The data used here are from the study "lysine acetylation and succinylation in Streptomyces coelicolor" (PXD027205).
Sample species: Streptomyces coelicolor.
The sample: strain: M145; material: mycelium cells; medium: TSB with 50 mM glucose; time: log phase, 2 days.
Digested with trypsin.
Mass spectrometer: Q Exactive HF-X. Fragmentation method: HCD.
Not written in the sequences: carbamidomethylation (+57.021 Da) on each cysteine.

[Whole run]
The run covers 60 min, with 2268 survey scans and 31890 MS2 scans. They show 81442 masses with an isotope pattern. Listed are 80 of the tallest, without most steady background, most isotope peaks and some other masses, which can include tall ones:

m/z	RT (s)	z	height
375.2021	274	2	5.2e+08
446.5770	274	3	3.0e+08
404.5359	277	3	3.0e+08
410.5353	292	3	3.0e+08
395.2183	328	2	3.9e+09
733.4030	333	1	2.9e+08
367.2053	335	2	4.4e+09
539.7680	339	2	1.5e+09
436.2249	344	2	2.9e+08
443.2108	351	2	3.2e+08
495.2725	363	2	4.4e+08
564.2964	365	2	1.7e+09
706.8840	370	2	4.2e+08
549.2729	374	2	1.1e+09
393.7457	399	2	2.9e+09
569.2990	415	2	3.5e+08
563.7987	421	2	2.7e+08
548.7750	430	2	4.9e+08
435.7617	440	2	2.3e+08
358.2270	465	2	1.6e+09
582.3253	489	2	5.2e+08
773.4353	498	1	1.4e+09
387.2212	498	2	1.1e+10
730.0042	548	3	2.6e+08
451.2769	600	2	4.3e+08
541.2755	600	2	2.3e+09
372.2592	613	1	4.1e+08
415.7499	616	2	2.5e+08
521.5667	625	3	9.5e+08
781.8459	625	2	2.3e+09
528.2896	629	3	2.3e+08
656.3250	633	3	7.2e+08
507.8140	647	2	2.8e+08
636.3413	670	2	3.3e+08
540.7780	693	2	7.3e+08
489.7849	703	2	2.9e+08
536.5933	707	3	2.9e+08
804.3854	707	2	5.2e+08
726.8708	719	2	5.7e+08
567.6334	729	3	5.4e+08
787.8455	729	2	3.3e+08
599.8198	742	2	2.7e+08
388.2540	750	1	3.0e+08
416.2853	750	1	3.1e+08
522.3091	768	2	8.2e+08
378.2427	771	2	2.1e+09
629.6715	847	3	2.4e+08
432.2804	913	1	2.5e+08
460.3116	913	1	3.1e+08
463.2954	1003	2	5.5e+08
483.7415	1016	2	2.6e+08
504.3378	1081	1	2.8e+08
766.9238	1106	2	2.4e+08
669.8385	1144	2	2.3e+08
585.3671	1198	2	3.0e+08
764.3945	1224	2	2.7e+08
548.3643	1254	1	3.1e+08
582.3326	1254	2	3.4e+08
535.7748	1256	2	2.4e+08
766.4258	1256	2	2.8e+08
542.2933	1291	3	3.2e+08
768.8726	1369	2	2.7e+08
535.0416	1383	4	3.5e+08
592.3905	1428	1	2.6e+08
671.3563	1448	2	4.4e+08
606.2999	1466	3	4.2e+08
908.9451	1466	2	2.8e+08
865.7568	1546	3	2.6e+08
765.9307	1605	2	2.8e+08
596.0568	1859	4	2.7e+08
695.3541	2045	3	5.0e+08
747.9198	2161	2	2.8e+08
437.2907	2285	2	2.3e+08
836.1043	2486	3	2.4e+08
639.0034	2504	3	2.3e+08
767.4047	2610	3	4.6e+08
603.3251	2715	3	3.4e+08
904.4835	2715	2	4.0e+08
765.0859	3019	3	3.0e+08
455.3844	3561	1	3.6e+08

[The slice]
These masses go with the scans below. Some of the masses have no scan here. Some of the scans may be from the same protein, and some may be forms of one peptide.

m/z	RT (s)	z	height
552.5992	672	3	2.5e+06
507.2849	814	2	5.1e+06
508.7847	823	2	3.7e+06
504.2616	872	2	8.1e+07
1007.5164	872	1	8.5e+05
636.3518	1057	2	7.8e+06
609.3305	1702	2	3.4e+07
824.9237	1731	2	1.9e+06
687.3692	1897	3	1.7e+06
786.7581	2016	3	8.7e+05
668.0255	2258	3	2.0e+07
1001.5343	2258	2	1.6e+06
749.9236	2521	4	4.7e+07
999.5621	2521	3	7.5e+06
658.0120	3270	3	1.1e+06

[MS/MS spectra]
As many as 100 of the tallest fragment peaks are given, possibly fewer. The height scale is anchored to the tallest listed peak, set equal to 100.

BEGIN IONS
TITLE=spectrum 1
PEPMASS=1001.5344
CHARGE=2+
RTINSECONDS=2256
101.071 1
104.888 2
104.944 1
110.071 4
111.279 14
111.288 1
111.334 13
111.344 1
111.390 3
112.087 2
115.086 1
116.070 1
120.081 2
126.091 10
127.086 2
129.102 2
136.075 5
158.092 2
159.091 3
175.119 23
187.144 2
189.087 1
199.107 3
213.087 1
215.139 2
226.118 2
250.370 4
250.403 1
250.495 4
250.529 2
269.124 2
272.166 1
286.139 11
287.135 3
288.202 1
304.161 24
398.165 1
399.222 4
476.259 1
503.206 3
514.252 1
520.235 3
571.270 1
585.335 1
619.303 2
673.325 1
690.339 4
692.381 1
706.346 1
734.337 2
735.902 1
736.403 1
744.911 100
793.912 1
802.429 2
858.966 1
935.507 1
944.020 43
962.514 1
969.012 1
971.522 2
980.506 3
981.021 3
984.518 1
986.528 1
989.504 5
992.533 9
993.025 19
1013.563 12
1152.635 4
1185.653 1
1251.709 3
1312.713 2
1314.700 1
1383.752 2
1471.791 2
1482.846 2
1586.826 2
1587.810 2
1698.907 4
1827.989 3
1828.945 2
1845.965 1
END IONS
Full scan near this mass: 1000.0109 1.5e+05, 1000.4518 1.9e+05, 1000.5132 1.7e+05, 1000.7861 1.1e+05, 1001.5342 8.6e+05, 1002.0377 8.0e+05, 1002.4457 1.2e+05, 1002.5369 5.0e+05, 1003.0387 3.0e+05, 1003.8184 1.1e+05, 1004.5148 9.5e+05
Proposed peptides:
1. DK(ac)LDGYVRPLIAVSEER	99%
Protein: Fructose-bisphosphate aldolase (fba, Q9X8R6)
Peak labels: {"744.91": "y(13)++", "944.02": "y(16)++", "304.16": "y(2)", "175.12": "y(1)", "993.03": "prec-NH3++", "1013.56": "y(9)", "286.14": "b(2)", "126.09": "Imm-K(ac)-NH3", "992.53": "prec-H2O++", "136.08": "Imm-Y", "989.50": "b(8)", "1698.91": "b(15)", "690.34": "y(6)", "1152.64": "y(10)-NH3", "399.22": "b(3)", "287.14": "y(2)-NH3", "520.24": "y(4)", "503.21": "y(4)-NH3", "1251.71": "y(11)-NH3", "1586.83": "y(14)-NH3", "802.43": "y(14)++", "1482.85": "b(13)", "112.09": "Imm-R-NH3", "734.34": "b(6)", "1312.71": "b(11)", "1471.79": "y(13)-NH3", "158.09": "y(1)-NH3", "1383.75": "b(12)", "619.30": "y(5)", "692.38": "b(12)++", "793.91": "y(14)-NH3++", "736.40": "y(13)-NH3++", "935.51": "y(16)-NH3++", "858.97": "y(15)++", "585.34": "y(10)++", "514.25": "b(4)", "571.27": "b(5)", "476.26": "internal-GYVR", "735.90": "y(13)-H2O++"}

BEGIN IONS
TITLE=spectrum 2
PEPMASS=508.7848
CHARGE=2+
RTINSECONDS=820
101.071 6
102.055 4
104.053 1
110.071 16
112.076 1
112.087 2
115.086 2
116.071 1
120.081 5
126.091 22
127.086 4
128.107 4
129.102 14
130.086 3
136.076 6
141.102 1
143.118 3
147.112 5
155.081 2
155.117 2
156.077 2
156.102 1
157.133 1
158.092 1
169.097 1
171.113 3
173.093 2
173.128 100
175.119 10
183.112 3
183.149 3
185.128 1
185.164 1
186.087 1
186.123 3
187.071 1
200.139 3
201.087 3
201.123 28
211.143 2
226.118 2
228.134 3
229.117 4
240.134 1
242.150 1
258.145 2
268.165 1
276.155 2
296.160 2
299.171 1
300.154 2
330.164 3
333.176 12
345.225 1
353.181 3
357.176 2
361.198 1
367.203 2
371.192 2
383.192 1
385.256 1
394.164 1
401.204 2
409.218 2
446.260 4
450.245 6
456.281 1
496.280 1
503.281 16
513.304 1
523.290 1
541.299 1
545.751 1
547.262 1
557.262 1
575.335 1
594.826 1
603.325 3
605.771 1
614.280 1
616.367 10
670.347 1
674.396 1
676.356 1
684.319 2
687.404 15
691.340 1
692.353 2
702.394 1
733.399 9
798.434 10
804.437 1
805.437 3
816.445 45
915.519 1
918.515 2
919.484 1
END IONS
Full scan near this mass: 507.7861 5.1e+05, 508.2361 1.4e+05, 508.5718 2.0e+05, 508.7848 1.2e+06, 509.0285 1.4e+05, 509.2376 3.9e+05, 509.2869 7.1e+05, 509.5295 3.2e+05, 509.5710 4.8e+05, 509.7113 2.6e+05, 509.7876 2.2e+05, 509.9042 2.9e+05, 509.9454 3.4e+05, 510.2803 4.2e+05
Proposed peptides:
1. TVEALGLGEK	99%
Protein: Fructose-bisphosphate aldolase (fba, Q9X8R6)
Peak labels: {"173.13": "a(2)", "816.45": "y(8)", "201.12": "b(2)", "503.28": "y(5)", "687.40": "y(7)", "129.10": "y(1)-H2O", "333.18": "y(3)", "616.37": "y(6)", "798.43": "y(8)-H2O", "147.11": "y(1)", "446.26": "y(4)", "229.12": "internal-VE", "102.06": "Imm-E", "143.12": "internal-LG-CO", "330.16": "b(3)", "228.13": "internal-GLG", "171.11": "internal-LG", "183.11": "b(2)-H2O", "201.09": "internal-EA", "130.09": "y(1)-NH3", "173.09": "internal-EA-CO", "371.19": "internal-EALG", "300.15": "internal-VEA", "276.16": "y(2)", "357.18": "internal-GLGE", "401.20": "b(4)", "258.15": "y(2)-H2O", "157.13": "internal-AL-CO", "242.15": "internal-ALG", "187.07": "internal-GE", "496.28": "b(5)-H2O", "185.13": "internal-AL", "915.52": "y(9)", "383.19": "b(4)-H2O"}

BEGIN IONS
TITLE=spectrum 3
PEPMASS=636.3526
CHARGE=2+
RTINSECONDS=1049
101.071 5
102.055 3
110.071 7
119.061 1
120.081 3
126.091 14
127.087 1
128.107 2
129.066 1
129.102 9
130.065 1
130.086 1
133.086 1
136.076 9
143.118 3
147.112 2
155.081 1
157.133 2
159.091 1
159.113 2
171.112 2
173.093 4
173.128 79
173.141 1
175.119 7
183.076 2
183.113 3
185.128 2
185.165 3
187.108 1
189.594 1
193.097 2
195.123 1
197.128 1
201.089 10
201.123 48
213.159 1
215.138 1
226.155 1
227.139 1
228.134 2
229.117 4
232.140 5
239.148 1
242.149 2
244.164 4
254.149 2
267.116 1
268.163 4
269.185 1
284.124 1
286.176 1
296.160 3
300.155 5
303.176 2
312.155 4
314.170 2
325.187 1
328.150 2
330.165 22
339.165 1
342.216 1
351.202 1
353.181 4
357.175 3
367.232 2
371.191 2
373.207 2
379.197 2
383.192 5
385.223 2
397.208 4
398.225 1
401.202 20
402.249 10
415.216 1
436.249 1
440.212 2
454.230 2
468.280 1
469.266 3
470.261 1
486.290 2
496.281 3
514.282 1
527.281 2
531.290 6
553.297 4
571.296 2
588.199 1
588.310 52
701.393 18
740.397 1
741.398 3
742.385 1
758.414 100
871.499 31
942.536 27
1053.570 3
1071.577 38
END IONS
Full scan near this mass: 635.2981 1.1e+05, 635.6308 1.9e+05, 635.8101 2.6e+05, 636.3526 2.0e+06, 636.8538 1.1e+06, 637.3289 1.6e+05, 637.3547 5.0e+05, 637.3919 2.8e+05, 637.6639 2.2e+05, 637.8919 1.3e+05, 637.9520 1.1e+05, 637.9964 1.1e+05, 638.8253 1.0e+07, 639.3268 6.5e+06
Compared with scan 2, the neutral mass is about 255.14 Da heavier. Recurring here: that scan's b(2), b(3) and b(4). Shifted by that mass: that scan's y(1) to 402.25 (y(3) here), y(2) to 531.29 (y(4) here), y(3) to 588.31 (y(5) here), y(4) to 701.39 (y(6) here), y(5) to 758.41 (y(7) here).
Proposed peptides:
1. TVEALGLGEK(ac)GR	99%
Protein: Fructose-bisphosphate aldolase (fba, Q9X8R6)
Peak labels: {"758.41": "y(7)", "173.13": "a(2)", "588.31": "y(5)", "201.12": "b(2)", "1071.58": "y(10)", "871.50": "y(8)", "942.54": "y(9)", "330.17": "b(3)", "401.20": "b(4)", "701.39": "y(6)", "126.09": "Imm-K(ac)-NH3", "201.09": "internal-EA", "402.25": "y(3)", "175.12": "y(1)", "531.29": "y(4)", "300.16": "internal-EK(ac)", "383.19": "b(4)-H2O", "232.14": "y(2)", "553.30": "b(6)-H2O", "173.09": "internal-EA-CO", "229.12": "internal-VE", "312.16": "b(3)-H2O", "1053.57": "y(10)-H2O", "296.16": "internal-EAL-H2O", "357.18": "internal-GEK(ac)", "102.06": "Imm-E", "496.28": "b(5)-H2O", "143.12": "Imm-K(ac)", "183.11": "b(2)-H2O", "228.13": "internal-K(ac)G", "486.29": "a(5)", "242.15": "internal-ALG", "157.13": "internal-AL-CO", "385.22": "y(3)-NH3", "371.19": "internal-EALG", "314.17": "internal-EAL", "171.11": "internal-LG", "185.13": "internal-AL", "373.21": "a(4)", "183.08": "internal-EA-H2O", "436.25": "y(8)++", "514.28": "b(5)", "740.40": "y(7)-H2O", "351.20": "y(6)++", "470.26": "internal-LGEK(ac)", "339.17": "internal-GEK(ac)-H2O"}

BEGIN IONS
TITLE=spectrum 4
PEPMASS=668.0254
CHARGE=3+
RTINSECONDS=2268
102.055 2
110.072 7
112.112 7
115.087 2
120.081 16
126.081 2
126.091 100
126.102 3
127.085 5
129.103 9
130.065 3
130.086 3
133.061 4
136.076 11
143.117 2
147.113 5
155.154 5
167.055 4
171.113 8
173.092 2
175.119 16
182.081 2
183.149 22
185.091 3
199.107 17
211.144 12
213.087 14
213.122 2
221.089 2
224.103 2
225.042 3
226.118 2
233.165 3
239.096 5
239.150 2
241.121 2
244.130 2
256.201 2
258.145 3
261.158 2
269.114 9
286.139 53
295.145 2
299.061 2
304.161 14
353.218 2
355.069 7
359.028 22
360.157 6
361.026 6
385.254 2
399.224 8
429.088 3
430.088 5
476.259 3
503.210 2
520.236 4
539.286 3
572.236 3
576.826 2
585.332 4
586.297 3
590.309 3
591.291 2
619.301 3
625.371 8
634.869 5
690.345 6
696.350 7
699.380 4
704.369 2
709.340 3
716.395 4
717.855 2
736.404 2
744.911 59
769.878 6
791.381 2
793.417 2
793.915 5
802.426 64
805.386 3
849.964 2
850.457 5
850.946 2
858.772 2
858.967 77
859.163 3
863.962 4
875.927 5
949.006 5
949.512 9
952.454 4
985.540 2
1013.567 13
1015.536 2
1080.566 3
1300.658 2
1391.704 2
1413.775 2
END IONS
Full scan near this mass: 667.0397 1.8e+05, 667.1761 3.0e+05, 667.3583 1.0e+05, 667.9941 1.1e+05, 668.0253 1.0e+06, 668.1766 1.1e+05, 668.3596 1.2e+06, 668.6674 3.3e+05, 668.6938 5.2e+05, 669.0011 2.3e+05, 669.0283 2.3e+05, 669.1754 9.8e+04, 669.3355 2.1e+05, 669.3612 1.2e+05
Same neutral mass as scan 1, in a different charge state and at about the same time. Shared peaks include that scan's y(4), y(5), y(6), y(9), y(10)++, y(13)++, y(14)++ and y(15)++.
Proposed peptides:
1. DK(ac)LDGYVRPLIAVSEER	99%
Protein: Fructose-bisphosphate aldolase (fba, Q9X8R6)
Peak labels: {"126.09": "Imm-K(ac)-NH3", "858.97": "y(15)++", "802.43": "y(14)++", "744.91": "y(13)++", "286.14": "b(2)", "183.15": "internal-PL-CO", "175.12": "y(1)", "304.16": "y(2)", "1013.57": "y(9)", "211.14": "internal-PL", "136.08": "Imm-Y", "269.11": "b(2)-NH3", "399.22": "b(3)", "171.11": "internal-AV", "690.35": "y(6)", "793.92": "y(14)-NH3++", "850.46": "y(15)-NH3++", "634.87": "y(11)++", "716.40": "y(12)++", "585.33": "y(10)++", "520.24": "y(4)", "619.30": "y(5)", "476.26": "internal-GYVR", "258.15": "a(2)", "849.96": "b(15)++", "143.12": "Imm-K(ac)", "1413.78": "y(12)-H2O", "102.06": "Imm-E", "793.42": "y(14)-H2O++", "576.83": "y(10)-NH3++", "503.21": "y(4)-NH3", "736.40": "y(13)-NH3++"}

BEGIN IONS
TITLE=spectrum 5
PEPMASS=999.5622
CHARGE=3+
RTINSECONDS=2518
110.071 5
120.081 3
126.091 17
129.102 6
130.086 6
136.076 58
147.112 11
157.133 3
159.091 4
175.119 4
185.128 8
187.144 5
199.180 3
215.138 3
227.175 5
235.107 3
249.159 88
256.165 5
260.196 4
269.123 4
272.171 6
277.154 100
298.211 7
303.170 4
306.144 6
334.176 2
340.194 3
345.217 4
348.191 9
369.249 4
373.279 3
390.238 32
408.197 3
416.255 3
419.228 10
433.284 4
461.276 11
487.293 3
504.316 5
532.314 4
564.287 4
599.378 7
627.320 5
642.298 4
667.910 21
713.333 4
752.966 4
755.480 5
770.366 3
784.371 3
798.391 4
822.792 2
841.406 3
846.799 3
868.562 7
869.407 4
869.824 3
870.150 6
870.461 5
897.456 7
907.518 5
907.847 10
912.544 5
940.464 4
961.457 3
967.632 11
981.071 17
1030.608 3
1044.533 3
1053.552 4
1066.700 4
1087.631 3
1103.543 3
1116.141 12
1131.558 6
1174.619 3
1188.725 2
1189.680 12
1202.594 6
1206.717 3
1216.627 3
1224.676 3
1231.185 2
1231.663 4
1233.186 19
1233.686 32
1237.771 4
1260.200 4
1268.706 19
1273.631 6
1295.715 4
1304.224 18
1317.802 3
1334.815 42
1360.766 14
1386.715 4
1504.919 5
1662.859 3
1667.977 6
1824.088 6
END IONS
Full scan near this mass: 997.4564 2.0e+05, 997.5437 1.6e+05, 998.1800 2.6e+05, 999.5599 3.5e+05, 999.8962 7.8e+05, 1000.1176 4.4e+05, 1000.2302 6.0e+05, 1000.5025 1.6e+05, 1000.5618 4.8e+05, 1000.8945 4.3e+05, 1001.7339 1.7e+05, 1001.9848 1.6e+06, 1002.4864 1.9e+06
Proposed peptides:
1. YLLAASFGNVHGVYK(ac)PGNVVLRPELLK	99%
Protein: Fructose-bisphosphate aldolase (fba, Q9X8R6)
Peak labels: {"277.15": "b(2)", "249.16": "a(2)", "136.08": "Imm-Y", "1334.82": "y(12)", "1233.69": "y(22)++ M+1", "390.24": "b(3)", "667.91": "y(12)++", "1233.19": "y(22)++", "1268.71": "y(23)++", "1304.22": "y(24)++", "126.09": "Imm-K(ac)-NH3", "981.07": "y(17)++", "1360.77": "y(25)++", "1189.68": "y(21)++", "1116.14": "y(20)++", "461.28": "b(4)", "147.11": "y(1)", "967.63": "y(8)", "907.85": "y(25)+++ M+1", "185.13": "internal-LA", "599.38": "y(5)", "298.21": "internal-LLA", "868.56": "y(7)", "1667.98": "y(14)", "130.09": "y(1)-NH3", "1824.09": "y(16)", "129.10": "y(1)-H2O", "306.14": "internal-ASF", "755.48": "y(6)", "227.18": "internal-LL", "110.07": "Imm-H", "907.52": "y(25)+++", "1504.92": "y(13)", "187.14": "y(3)++", "256.17": "internal-LAA", "504.32": "a(5)", "912.54": "y(16)++", "260.20": "y(2)", "1066.70": "y(9)", "269.12": "internal-PGN", "1295.72": "y(24)-NH3++", "1260.20": "y(23)-NH3++", "433.28": "a(4)", "532.31": "b(5)", "1237.77": "y(11)", "369.25": "internal-LLAA", "752.97": "y(13)++", "1030.61": "y(18)++", "373.28": "y(3)", "199.18": "internal-LL-CO", "157.13": "internal-LA-CO", "1224.68": "y(22)-NH3++", "869.82": "y(24)+++", "235.11": "internal-SF", "1087.63": "y(19)++", "1662.86": "b(15)", "1317.80": "y(12)-NH3", "408.20": "internal-GNVH", "120.08": "Imm-F", "334.18": "internal-YK(ac)"}

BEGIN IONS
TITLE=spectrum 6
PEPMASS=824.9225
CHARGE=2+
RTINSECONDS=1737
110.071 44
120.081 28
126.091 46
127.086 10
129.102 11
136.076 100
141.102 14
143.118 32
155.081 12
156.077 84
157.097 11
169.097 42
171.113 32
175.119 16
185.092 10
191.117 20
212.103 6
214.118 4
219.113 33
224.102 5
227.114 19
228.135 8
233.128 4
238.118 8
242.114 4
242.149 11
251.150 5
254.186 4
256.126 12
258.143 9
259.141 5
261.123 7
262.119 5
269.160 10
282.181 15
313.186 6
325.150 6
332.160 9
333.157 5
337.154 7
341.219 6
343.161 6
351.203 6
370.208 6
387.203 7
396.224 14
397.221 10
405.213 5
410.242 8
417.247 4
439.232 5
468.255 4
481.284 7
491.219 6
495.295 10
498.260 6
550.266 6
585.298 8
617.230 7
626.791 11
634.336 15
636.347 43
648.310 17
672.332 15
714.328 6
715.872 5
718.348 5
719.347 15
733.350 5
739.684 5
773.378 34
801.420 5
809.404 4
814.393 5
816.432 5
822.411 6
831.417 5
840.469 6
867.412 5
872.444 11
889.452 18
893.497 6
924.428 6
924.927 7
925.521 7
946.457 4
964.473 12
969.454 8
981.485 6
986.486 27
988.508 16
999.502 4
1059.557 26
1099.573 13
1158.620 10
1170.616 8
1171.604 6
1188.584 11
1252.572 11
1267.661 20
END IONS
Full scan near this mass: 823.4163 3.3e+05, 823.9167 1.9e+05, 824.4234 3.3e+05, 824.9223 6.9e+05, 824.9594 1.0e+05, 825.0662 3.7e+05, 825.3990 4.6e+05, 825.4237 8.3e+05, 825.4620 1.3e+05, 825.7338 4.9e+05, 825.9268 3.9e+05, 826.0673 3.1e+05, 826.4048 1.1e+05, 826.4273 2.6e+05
Proposed peptides:
1. FAYPAINVTSSQTLH	99%
Protein: Fructose-bisphosphate aldolase (fba, Q9X8R6)
Peak labels: {"136.08": "Imm-Y", "156.08": "y(1)", "110.07": "Imm-H", "773.38": "y(7)", "219.11": "b(2)", "120.08": "Imm-F", "986.49": "y(9)", "1267.66": "y(12)", "191.12": "a(2)", "672.33": "y(6)", "634.34": "y(12)++", "282.18": "internal-PAI", "396.22": "internal-PAIN", "1099.57": "y(10)", "872.44": "y(8)", "495.30": "internal-PAINV", "269.16": "y(2)", "332.16": "internal-AYP", "969.45": "y(9)-NH3", "1170.62": "y(11)", "585.30": "y(5)", "370.21": "y(3)", "550.27": "b(5)", "251.15": "y(2)-H2O", "715.87": "y(13)++"}

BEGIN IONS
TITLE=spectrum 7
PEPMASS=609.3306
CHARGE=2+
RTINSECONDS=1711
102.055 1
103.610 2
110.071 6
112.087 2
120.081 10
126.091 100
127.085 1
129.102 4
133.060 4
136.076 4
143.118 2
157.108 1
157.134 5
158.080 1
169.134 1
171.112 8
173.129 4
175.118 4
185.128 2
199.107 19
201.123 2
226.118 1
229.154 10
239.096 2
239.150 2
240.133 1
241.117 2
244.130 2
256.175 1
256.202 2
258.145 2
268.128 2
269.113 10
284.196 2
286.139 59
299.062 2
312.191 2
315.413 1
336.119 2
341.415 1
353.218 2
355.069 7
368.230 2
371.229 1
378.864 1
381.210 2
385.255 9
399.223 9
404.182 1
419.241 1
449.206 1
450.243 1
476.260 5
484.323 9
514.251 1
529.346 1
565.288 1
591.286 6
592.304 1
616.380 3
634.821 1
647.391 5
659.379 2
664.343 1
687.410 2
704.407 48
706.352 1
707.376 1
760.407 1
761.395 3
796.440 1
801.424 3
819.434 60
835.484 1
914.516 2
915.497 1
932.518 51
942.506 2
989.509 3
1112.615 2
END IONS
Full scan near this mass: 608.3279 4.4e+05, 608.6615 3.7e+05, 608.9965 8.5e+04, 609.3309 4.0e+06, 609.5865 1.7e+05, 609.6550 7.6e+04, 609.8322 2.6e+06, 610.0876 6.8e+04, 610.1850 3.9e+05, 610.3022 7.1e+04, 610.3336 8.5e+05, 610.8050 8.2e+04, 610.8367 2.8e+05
Against scan 1, this peptide measures about 784.41 Da lighter. Recurring here: scan 1's b(2), b(3), b(4) and b(8). Shifted by that mass: that scan's y(9) to 229.15 (y(2) here).
Proposed peptides:
1. DK(ac)LDGYVRPL	99%
Protein: Fructose-bisphosphate aldolase (fba, Q9X8R6)
Peak labels: {"126.09": "Imm-K(ac)-NH3", "819.43": "y(7)", "286.14": "b(2)", "932.52": "y(8)", "704.41": "y(6)", "229.15": "y(2)", "269.11": "b(2)-NH3", "385.26": "y(3)", "399.22": "b(3)", "484.32": "y(4)", "647.39": "y(5)", "476.26": "internal-GYVR", "136.08": "Imm-Y", "801.42": "y(7)-H2O", "989.51": "b(8)", "258.15": "a(2)", "381.21": "b(3)-H2O", "368.23": "y(3)-NH3", "336.12": "internal-DGY", "256.20": "internal-K(ac)L-CO", "143.12": "Imm-K(ac)", "914.52": "y(8)-H2O", "284.20": "internal-K(ac)L", "112.09": "Imm-R-NH3", "268.13": "b(2)-H2O", "256.18": "internal-VR", "514.25": "b(4)", "371.23": "a(3)", "915.50": "y(8)-NH3", "419.24": "internal-YVR"}

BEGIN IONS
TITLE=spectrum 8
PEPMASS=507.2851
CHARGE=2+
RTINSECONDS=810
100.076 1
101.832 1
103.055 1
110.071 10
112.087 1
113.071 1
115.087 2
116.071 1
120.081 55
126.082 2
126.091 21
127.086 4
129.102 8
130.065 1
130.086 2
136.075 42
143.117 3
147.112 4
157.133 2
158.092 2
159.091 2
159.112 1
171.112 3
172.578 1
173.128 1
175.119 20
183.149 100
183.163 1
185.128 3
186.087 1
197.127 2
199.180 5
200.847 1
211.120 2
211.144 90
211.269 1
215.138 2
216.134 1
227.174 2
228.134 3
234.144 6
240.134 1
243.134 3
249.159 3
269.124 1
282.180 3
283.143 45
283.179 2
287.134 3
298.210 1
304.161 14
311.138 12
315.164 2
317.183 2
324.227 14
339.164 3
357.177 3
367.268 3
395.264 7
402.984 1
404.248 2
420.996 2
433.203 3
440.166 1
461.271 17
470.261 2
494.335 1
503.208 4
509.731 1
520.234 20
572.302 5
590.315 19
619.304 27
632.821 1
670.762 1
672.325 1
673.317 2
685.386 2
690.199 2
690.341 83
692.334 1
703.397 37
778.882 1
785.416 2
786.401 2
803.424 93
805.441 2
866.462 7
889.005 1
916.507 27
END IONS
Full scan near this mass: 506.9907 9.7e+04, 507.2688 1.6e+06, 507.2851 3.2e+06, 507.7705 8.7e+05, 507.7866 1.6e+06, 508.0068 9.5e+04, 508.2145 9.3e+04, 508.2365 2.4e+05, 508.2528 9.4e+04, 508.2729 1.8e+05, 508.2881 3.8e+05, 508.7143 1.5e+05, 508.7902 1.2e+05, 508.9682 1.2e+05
Against scan 1, the neutral mass is about 988.50 Da lighter. Recurring here: that scan's y(1), y(2), y(4), y(5) and y(6). Moved by the same mass: scan 1's b(12) to 395.26 (b(4) here), b(13) to 494.34 (b(5) here).
Proposed peptides:
1. PLIAVSEER	99%
Protein: Fructose-bisphosphate aldolase (fba, Q9X8R6)
Peak labels: {"183.15": "a(2)", "803.42": "y(7)", "211.14": "b(2)", "690.34": "y(6)", "619.30": "y(5)", "916.51": "y(8)", "175.12": "y(1)", "520.23": "y(4)", "324.23": "b(3)", "304.16": "y(2)", "395.26": "b(4)", "199.18": "internal-LI-CO", "503.21": "y(4)-NH3", "143.12": "internal-AV-CO", "171.11": "internal-AV", "367.27": "a(4)", "185.13": "internal-IA", "433.20": "y(3)", "287.13": "y(2)-NH3", "785.42": "y(7)-H2O", "157.13": "internal-IA-CO", "227.17": "internal-LI", "673.32": "y(6)-NH3", "786.40": "y(7)-NH3", "158.09": "y(1)-NH3", "112.09": "Imm-R-NH3", "298.21": "internal-LIA", "672.33": "y(6)-H2O", "494.34": "b(5)"}

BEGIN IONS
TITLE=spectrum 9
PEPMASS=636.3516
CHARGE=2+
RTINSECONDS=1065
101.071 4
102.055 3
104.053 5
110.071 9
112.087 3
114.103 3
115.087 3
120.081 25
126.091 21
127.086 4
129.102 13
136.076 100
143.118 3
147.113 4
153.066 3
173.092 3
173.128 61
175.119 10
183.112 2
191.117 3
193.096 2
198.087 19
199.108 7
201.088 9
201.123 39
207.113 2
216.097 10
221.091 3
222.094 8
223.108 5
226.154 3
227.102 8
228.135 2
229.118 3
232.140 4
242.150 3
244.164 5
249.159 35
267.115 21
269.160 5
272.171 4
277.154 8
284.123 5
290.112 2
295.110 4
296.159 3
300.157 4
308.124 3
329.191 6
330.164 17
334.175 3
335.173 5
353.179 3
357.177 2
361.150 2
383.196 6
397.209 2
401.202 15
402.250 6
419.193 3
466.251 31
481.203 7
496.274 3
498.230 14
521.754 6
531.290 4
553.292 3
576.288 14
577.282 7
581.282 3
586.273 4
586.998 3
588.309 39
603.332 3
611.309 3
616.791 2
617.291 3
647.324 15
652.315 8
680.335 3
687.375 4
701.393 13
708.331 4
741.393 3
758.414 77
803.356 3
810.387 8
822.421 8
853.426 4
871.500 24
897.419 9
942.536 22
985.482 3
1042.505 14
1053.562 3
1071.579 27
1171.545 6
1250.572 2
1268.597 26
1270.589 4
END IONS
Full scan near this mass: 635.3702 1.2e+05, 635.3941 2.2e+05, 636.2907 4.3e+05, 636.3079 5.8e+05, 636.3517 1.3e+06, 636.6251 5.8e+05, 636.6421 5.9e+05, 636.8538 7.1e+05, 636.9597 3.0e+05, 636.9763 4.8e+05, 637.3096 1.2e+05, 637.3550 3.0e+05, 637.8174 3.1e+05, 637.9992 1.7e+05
The same precursor as scan 3 and at about the same time. Recurring here: scan 3's y(3), y(4), y(5), y(6), y(7), y(8), y(9) and y(10).
Proposed peptides:
1. TVEALGLGEK(ac)GR	99%
Protein: Fructose-bisphosphate aldolase (fba, Q9X8R6)
Peak labels: {"758.41": "y(7)", "173.13": "a(2)", "201.12": "b(2)", "588.31": "y(5)", "1071.58": "y(10)", "871.50": "y(8)", "942.54": "y(9)", "126.09": "Imm-K(ac)-NH3", "330.16": "b(3)", "401.20": "b(4)", "701.39": "y(6)", "175.12": "y(1)", "402.25": "y(3)", "383.20": "b(4)-H2O", "531.29": "y(4)", "232.14": "y(2)", "300.16": "internal-VEA", "553.29": "b(6)-H2O", "1053.56": "y(10)-H2O", "143.12": "Imm-K(ac)", "102.06": "Imm-E", "741.39": "y(7)-NH3", "112.09": "Imm-R-NH3", "496.27": "b(5)-H2O", "242.15": "internal-ALG", "183.11": "b(2)-H2O", "228.14": "internal-GLG", "357.18": "internal-GEK(ac)"}

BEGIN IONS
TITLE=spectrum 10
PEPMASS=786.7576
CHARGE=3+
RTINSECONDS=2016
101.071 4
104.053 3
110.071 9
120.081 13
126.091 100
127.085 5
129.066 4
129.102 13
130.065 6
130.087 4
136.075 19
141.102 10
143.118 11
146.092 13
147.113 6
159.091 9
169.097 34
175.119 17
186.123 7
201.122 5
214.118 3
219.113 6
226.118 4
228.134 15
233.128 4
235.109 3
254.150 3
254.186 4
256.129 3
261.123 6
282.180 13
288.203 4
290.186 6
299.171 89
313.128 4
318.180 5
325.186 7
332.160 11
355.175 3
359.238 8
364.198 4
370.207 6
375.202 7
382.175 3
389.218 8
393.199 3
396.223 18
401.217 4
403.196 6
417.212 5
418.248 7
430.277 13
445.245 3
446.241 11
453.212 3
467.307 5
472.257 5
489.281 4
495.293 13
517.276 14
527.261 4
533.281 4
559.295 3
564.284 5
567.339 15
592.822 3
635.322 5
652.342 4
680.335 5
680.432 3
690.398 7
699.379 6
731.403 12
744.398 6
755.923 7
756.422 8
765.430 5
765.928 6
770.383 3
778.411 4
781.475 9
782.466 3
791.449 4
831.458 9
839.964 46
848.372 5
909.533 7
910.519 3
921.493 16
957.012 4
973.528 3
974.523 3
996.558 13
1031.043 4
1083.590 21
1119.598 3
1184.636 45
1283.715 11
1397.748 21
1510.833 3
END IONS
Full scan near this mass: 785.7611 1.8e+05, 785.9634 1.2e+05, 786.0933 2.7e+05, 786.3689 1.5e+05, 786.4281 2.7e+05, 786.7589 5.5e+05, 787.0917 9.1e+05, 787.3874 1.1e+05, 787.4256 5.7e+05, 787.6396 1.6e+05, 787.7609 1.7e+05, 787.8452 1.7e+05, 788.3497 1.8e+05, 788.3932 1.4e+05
Proposed peptides:
1. AGK(ac)FAYPAINVTSSQTLHAALR	99%
Protein: Fructose-bisphosphate aldolase (fba, Q9X8R6)
Peak labels: {"126.09": "Imm-K(ac)-NH3", "299.17": "b(3)", "839.96": "y(16)++", "1184.64": "y(11)", "169.10": "internal-PA", "1083.59": "y(10)", "1397.75": "y(13)", "136.08": "Imm-Y", "396.22": "internal-PAIN", "175.12": "y(1)", "921.49": "y(17)++", "228.13": "internal-GK(ac)", "567.34": "y(5)", "517.28": "b(5)", "282.18": "internal-PAI", "120.08": "Imm-F", "996.56": "y(9)", "495.29": "internal-PAINV", "430.28": "y(4)", "143.12": "Imm-K(ac)", "446.24": "b(4)", "332.16": "b(6)-NH3++", "1283.72": "y(12)", "141.10": "internal-PA-CO", "110.07": "Imm-H", "781.48": "y(7)", "831.46": "y(16)-NH3++", "359.24": "y(3)", "756.42": "y(14)++ M+1", "389.22": "internal-K(ac)FA", "418.25": "a(4)", "909.53": "y(8)", "755.92": "y(14)++", "375.20": "internal-GK(ac)F", "186.12": "internal-NV-CO", "699.38": "y(13)++", "403.20": "internal-AYPA", "290.19": "internal-K(ac)F-CO", "219.11": "internal-FA", "261.12": "internal-YP", "472.26": "b(9)-H2O++", "318.18": "internal-K(ac)F", "201.12": "internal-VT", "680.34": "b(6)", "101.07": "a(2)", "489.28": "a(5)", "791.45": "y(15)++", "129.07": "b(2)", "652.34": "a(6)", "288.20": "y(2)", "233.13": "internal-YP-CO", "957.01": "y(18)++", "214.12": "internal-NV", "235.11": "internal-AY", "592.82": "y(11)++", "382.18": "internal-FAY", "1510.83": "y(14)", "445.25": "internal-YPAI"}

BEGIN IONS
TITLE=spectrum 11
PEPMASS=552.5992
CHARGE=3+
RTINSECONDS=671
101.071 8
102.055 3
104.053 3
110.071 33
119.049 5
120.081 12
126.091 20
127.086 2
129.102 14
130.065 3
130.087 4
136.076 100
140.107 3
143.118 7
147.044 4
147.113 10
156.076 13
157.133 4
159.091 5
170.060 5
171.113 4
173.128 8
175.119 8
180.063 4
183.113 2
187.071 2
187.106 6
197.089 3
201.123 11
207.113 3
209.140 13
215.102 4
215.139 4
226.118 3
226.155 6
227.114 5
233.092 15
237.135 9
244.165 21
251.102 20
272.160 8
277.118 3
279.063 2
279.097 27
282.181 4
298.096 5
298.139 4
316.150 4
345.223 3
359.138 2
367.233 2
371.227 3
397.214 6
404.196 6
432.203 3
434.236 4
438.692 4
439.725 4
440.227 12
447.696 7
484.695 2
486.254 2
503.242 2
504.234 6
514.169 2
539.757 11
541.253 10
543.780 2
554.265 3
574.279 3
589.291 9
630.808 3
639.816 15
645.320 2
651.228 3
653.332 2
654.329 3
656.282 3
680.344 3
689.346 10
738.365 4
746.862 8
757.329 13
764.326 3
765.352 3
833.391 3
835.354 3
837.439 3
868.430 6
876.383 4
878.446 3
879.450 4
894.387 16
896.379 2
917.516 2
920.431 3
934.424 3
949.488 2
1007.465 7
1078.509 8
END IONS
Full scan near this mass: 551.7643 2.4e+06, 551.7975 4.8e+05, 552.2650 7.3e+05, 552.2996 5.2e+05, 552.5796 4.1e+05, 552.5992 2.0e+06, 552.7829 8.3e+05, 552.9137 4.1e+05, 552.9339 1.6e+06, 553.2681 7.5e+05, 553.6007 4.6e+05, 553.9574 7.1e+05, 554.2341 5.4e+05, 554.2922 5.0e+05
Proposed peptides:
1. YDVTVALHTDHCPK	99%
Protein: Fructose-bisphosphate aldolase (fba, Q9X8R6)
Peak labels: {"136.08": "Imm-Y", "110.07": "Imm-H", "279.10": "b(2)", "244.17": "y(2)", "251.10": "a(2)", "894.39": "y(7)", "639.82": "y(11)++", "129.10": "y(1)-H2O", "757.33": "y(6)", "539.76": "y(9)++", "201.12": "internal-VT", "541.25": "y(4)", "689.35": "y(12)++", "147.11": "y(1)", "589.29": "y(10)++", "173.13": "internal-VT-CO", "272.16": "internal-TVA", "746.86": "y(13)++", "1078.51": "y(9)", "447.70": "y(7)++", "1007.47": "y(8)", "143.12": "internal-VA-CO", "404.20": "y(3)", "504.23": "y(8)++", "226.16": "y(2)-H2O", "187.11": "internal-DV-CO", "298.10": "internal-HC", "130.09": "y(1)-NH3", "438.69": "y(7)-H2O++", "298.14": "internal-DVT-H2O", "316.15": "internal-DVT", "215.10": "internal-DV", "171.11": "internal-VA", "876.38": "y(7)-H2O", "656.28": "y(5)", "630.81": "y(11)-H2O++", "371.23": "internal-VTVA", "680.34": "y(12)-H2O++", "183.11": "internal-VT-H2O", "514.17": "internal-TDHC"}

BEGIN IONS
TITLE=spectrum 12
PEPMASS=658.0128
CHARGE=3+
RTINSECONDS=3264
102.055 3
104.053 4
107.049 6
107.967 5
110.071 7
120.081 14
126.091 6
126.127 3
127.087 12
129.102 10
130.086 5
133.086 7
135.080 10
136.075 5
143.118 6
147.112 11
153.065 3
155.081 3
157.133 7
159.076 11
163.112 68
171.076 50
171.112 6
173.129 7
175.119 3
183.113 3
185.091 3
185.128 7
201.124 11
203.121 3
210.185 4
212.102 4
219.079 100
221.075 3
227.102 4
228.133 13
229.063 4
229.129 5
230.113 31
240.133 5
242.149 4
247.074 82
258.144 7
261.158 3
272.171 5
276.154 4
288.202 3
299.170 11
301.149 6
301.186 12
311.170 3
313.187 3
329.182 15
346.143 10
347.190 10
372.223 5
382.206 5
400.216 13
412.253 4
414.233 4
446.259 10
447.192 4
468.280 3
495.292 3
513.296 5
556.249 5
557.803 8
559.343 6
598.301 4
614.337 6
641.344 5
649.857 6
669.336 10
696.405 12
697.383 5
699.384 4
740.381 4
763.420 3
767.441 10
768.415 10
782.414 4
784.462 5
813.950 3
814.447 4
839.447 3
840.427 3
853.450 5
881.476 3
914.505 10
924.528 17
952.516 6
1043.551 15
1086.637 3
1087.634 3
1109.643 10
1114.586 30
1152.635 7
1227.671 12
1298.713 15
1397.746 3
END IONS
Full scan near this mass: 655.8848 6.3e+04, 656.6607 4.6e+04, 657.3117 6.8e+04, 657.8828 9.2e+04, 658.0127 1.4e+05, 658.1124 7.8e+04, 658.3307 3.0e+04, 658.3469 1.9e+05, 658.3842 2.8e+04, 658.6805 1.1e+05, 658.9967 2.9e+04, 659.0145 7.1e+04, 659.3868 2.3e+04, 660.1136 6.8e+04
Proposed peptides:
1. DMVTGAVALAEFAHIVAEK	99%
Protein: Fructose-bisphosphate aldolase (fba, Q9X8R6)
Peak labels: {"219.08": "a(2)", "247.07": "b(2)", "230.11": "internal-TGA", "1114.59": "y(10)", "1298.71": "y(12)", "1043.55": "y(9)", "329.18": "y(3)-H2O", "120.08": "Imm-F", "228.13": "internal-GAV", "1227.67": "y(11)", "696.41": "y(6)", "159.08": "internal-TG", "201.12": "internal-VT", "299.17": "internal-GAVA", "147.11": "y(1)", "767.44": "y(7)", "914.51": "y(8)", "346.14": "b(3)", "347.19": "y(3)", "446.26": "y(4)", "129.10": "y(1)-H2O", "557.80": "y(10)++", "258.14": "y(2)-H2O", "110.07": "Imm-H", "173.13": "internal-VT-CO", "157.13": "internal-AL-CO", "185.13": "internal-AL", "171.11": "internal-AV", "614.34": "y(11)++", "559.34": "y(5)", "649.86": "y(12)++", "143.12": "internal-AV-CO", "130.09": "y(1)-NH3", "641.34": "y(12)-NH3++", "276.15": "y(2)", "242.15": "internal-AVA", "104.05": "Imm-M", "699.38": "y(13)++", "229.06": "b(2)-H2O", "814.45": "y(16)++ M+1", "447.19": "b(4)", "212.10": "internal-TGA-H2O", "102.06": "Imm-E", "763.42": "y(15)++", "840.43": "b(9)-H2O", "183.11": "internal-VT-H2O", "813.95": "y(16)++"}

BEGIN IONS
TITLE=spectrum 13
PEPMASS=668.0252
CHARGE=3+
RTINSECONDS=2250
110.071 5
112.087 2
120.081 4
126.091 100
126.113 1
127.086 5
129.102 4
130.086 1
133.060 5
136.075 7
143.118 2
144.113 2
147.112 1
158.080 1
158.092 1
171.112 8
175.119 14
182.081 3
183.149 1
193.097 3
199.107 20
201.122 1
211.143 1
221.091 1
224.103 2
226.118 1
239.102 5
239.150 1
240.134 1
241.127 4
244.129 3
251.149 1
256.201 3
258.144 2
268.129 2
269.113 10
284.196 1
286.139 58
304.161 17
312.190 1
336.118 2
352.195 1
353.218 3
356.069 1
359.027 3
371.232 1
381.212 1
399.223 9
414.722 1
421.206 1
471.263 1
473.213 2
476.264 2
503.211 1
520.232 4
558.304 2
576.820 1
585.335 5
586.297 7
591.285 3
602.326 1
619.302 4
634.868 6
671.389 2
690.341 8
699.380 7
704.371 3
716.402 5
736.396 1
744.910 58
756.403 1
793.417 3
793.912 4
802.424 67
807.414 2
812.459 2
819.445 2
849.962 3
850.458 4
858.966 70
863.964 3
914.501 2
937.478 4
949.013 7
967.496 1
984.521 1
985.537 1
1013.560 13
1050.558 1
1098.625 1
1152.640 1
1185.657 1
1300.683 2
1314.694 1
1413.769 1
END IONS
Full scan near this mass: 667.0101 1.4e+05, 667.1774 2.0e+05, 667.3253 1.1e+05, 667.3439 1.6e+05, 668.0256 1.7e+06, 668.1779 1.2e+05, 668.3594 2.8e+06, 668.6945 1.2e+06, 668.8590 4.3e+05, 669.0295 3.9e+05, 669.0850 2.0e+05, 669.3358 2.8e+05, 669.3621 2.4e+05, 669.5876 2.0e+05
Same neutral mass as scan 1, in a different charge state and at about the same time. Shared peaks include scan 1's y(4), y(5), y(6), y(9), y(10)++, y(13)++, y(14)++ and y(15)++.
Proposed peptides:
1. DK(ac)LDGYVRPLIAVSEER	99%
Protein: Fructose-bisphosphate aldolase (fba, Q9X8R6)
Peak labels: {"126.09": "Imm-K(ac)-NH3", "858.97": "y(15)++", "802.42": "y(14)++", "744.91": "y(13)++", "286.14": "b(2)", "304.16": "y(2)", "175.12": "y(1)", "1013.56": "y(9)", "269.11": "b(2)-NH3", "399.22": "b(3)", "171.11": "internal-AV", "690.34": "y(6)", "136.08": "Imm-Y", "634.87": "y(11)++", "585.34": "y(10)++", "716.40": "y(12)++", "520.23": "y(4)", "793.91": "y(14)-NH3++", "850.46": "y(15)-NH3++", "619.30": "y(5)", "849.96": "b(15)++", "193.10": "internal-GY-CO", "256.20": "internal-K(ac)L-CO", "793.42": "y(14)-H2O++", "336.12": "internal-DGY", "143.12": "Imm-K(ac)", "268.13": "b(2)-H2O", "476.26": "internal-GYVR", "112.09": "Imm-R-NH3", "258.14": "a(2)", "1413.77": "y(12)-H2O", "503.21": "y(4)-NH3", "381.21": "b(3)-H2O", "158.09": "y(1)-NH3", "1152.64": "y(10)-NH3", "371.23": "a(3)", "284.20": "internal-K(ac)L", "736.40": "y(13)-NH3++", "211.14": "internal-PL", "221.09": "internal-GY", "576.82": "y(10)-NH3++", "183.15": "internal-PL-CO"}

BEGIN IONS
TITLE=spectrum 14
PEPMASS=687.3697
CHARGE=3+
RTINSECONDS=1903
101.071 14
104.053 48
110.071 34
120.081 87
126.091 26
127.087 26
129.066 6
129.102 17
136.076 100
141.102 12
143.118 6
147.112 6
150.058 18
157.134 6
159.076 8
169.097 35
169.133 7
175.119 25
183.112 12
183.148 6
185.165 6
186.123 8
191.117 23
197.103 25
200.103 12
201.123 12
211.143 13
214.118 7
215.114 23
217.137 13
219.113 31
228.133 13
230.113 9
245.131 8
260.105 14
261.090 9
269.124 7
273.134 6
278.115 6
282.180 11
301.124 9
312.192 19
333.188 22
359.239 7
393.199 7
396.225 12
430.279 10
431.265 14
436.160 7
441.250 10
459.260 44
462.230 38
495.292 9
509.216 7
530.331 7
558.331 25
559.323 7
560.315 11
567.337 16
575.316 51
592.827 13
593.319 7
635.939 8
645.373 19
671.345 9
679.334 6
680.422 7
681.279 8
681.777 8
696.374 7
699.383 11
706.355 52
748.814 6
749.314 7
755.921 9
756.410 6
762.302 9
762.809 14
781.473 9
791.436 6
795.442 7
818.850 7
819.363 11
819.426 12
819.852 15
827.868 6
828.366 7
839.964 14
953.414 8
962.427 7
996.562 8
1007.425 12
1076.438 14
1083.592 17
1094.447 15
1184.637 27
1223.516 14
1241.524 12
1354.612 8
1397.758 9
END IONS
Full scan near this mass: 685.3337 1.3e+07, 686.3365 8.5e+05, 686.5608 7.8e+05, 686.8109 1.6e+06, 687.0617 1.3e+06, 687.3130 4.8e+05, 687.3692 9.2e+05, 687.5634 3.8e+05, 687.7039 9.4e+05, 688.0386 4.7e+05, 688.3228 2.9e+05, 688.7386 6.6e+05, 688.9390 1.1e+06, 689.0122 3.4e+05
Compared with scan 6, this peptide measures about 411.26 Da heavier. Shared peaks include that scan's b(2). Shifted by that mass: that scan's y(1) to 567.34 (y(5) here), y(2) to 680.42 (y(6) here), y(3) to 781.47 (y(7) here), y(5) to 996.56 (y(9) here), y(6) to 1083.59 (y(10) here).
Proposed peptides:
1. FAYPAINVTSSQTLHAALR	99%
Protein: Fructose-bisphosphate aldolase (fba, Q9X8R6)
Peak labels: {"136.08": "Imm-Y", "120.08": "Imm-F", "110.07": "Imm-H", "219.11": "b(2)", "1184.64": "y(11)", "175.12": "y(1)", "191.12": "a(2)", "1083.59": "y(10)", "567.34": "y(5)", "101.07": "Imm-Q", "839.96": "y(16)++", "592.83": "y(11)++", "396.23": "internal-PAIN", "282.18": "internal-PAI", "560.32": "y(16)+++", "699.38": "y(13)++", "430.28": "y(4)", "1397.76": "y(13)", "495.29": "internal-PAINV", "781.47": "y(7)", "755.92": "y(14)++", "996.56": "y(9)", "359.24": "y(3)", "680.42": "y(6)", "791.44": "y(15)++"}

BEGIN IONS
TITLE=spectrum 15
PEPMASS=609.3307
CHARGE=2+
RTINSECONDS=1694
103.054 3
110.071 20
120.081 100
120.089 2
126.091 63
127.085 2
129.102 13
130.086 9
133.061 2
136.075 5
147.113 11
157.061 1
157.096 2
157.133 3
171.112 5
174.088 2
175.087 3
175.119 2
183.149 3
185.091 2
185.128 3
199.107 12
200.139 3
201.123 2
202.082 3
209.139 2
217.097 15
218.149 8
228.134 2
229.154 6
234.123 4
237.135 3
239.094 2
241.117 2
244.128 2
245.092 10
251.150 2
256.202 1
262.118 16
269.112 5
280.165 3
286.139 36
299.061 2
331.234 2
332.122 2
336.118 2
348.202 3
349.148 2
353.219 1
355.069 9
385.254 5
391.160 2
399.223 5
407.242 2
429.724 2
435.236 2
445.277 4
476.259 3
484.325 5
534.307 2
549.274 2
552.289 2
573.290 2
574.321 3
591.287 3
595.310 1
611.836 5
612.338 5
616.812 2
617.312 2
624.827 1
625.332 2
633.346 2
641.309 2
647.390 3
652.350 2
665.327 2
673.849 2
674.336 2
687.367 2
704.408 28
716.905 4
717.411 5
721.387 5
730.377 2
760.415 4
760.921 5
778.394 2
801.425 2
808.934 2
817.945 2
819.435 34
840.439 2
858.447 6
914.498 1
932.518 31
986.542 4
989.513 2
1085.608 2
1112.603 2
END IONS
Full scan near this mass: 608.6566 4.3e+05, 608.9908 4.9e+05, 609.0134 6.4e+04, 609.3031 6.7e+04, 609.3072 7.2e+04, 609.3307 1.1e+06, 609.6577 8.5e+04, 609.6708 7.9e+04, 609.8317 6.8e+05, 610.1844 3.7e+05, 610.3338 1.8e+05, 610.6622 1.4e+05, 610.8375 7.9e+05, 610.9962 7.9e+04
Same precursor as scan 7 and at about the same time. The peaks in common include scan 7's b(3), y(2), y(3), y(4), y(5), y(6), y(7) and y(8).
Proposed peptides:
1. DK(ac)LDGYVRPL	99%
Protein: Fructose-bisphosphate aldolase (fba, Q9X8R6)
Peak labels: {"126.09": "Imm-K(ac)-NH3", "286.14": "b(2)", "819.44": "y(7)", "932.52": "y(8)", "704.41": "y(6)", "229.15": "y(2)", "399.22": "b(3)", "269.11": "b(2)-NH3", "385.25": "y(3)", "484.33": "y(4)", "136.08": "Imm-Y", "476.26": "internal-GYVR", "647.39": "y(5)", "801.43": "y(7)-H2O", "336.12": "internal-DGY"}

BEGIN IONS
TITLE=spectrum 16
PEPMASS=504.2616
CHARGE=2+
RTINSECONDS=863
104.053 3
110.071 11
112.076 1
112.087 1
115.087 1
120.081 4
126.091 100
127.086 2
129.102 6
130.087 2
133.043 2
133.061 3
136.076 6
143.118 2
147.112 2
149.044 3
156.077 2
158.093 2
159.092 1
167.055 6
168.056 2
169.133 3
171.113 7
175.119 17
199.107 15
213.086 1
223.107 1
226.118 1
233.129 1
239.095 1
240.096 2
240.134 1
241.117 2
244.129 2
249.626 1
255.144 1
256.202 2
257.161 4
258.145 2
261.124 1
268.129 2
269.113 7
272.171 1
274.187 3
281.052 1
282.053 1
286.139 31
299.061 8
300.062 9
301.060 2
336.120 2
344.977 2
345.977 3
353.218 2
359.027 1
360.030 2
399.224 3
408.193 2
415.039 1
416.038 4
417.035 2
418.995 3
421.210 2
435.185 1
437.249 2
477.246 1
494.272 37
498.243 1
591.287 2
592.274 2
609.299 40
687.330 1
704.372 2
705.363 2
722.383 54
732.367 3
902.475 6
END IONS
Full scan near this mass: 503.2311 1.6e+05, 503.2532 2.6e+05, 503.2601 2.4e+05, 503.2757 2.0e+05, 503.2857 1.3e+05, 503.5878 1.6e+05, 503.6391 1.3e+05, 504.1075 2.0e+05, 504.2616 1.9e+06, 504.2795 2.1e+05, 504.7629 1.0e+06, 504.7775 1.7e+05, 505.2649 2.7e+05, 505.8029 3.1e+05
Relative to scan 7, this peptide measures about 210.14 Da lighter. The peaks in common include that scan's b(2) and b(3). Shifted by that mass: scan 7's y(3) to 175.12 (y(1) here), y(4) to 274.19 (y(2) here), y(5) to 437.25 (y(3) here), y(6) to 494.27 (y(4) here), y(7) to 609.30 (y(5) here).
Proposed peptides:
1. DK(ac)LDGYVR	99%
Protein: Fructose-bisphosphate aldolase (fba, Q9X8R6)
Peak labels: {"126.09": "Imm-K(ac)-NH3", "722.38": "y(6)", "609.30": "y(5)", "494.27": "y(4)", "286.14": "b(2)", "175.12": "y(1)", "269.11": "b(2)-NH3", "136.08": "Imm-Y", "257.16": "y(2)-NH3", "399.22": "b(3)", "274.19": "y(2)", "336.12": "internal-DGY", "158.09": "y(1)-NH3", "592.27": "y(5)-NH3", "143.12": "Imm-K(ac)", "704.37": "y(6)-H2O", "268.13": "b(2)-H2O", "591.29": "y(5)-H2O", "258.15": "a(2)", "705.36": "y(6)-NH3", "437.25": "y(3)", "477.25": "y(4)-NH3", "435.19": "internal-DGYV", "112.09": "Imm-R-NH3"}

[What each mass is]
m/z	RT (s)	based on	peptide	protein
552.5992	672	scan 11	YDVTVALHTDHCPK	fba
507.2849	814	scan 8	PLIAVSEER	fba
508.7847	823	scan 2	TVEALGLGEK	fba
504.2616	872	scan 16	DK(ac)LDGYVR	fba
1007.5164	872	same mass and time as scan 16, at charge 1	DK(ac)LDGYVR	fba
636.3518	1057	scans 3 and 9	TVEALGLGEK(ac)GR	fba
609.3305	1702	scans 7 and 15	DK(ac)LDGYVRPL	fba
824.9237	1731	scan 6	FAYPAINVTSSQTLH	fba
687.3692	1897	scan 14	FAYPAINVTSSQTLHAALR	fba
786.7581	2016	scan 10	AGK(ac)FAYPAINVTSSQTLHAALR	fba
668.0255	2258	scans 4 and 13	DK(ac)LDGYVRPLIAVSEER	fba
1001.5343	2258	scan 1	DK(ac)LDGYVRPLIAVSEER	fba
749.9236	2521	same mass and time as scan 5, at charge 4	YLLAASFGNVHGVYK(ac)PGNVVLRPELLK	fba
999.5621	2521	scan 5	YLLAASFGNVHGVYK(ac)PGNVVLRPELLK	fba
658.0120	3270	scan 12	DMVTGAVALAEFAHIVAEK	fba

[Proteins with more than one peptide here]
- Scans 1, 2, 3, 4, 5, 6, 7, 8, 9, 10, 11, 12, 13, 14, 15 and 16: 12 peptides of Fructose-bisphosphate aldolase (fba, Q9X8R6). These scans cover residues 18-39, 67-116 and 190-228 of its 343 residues.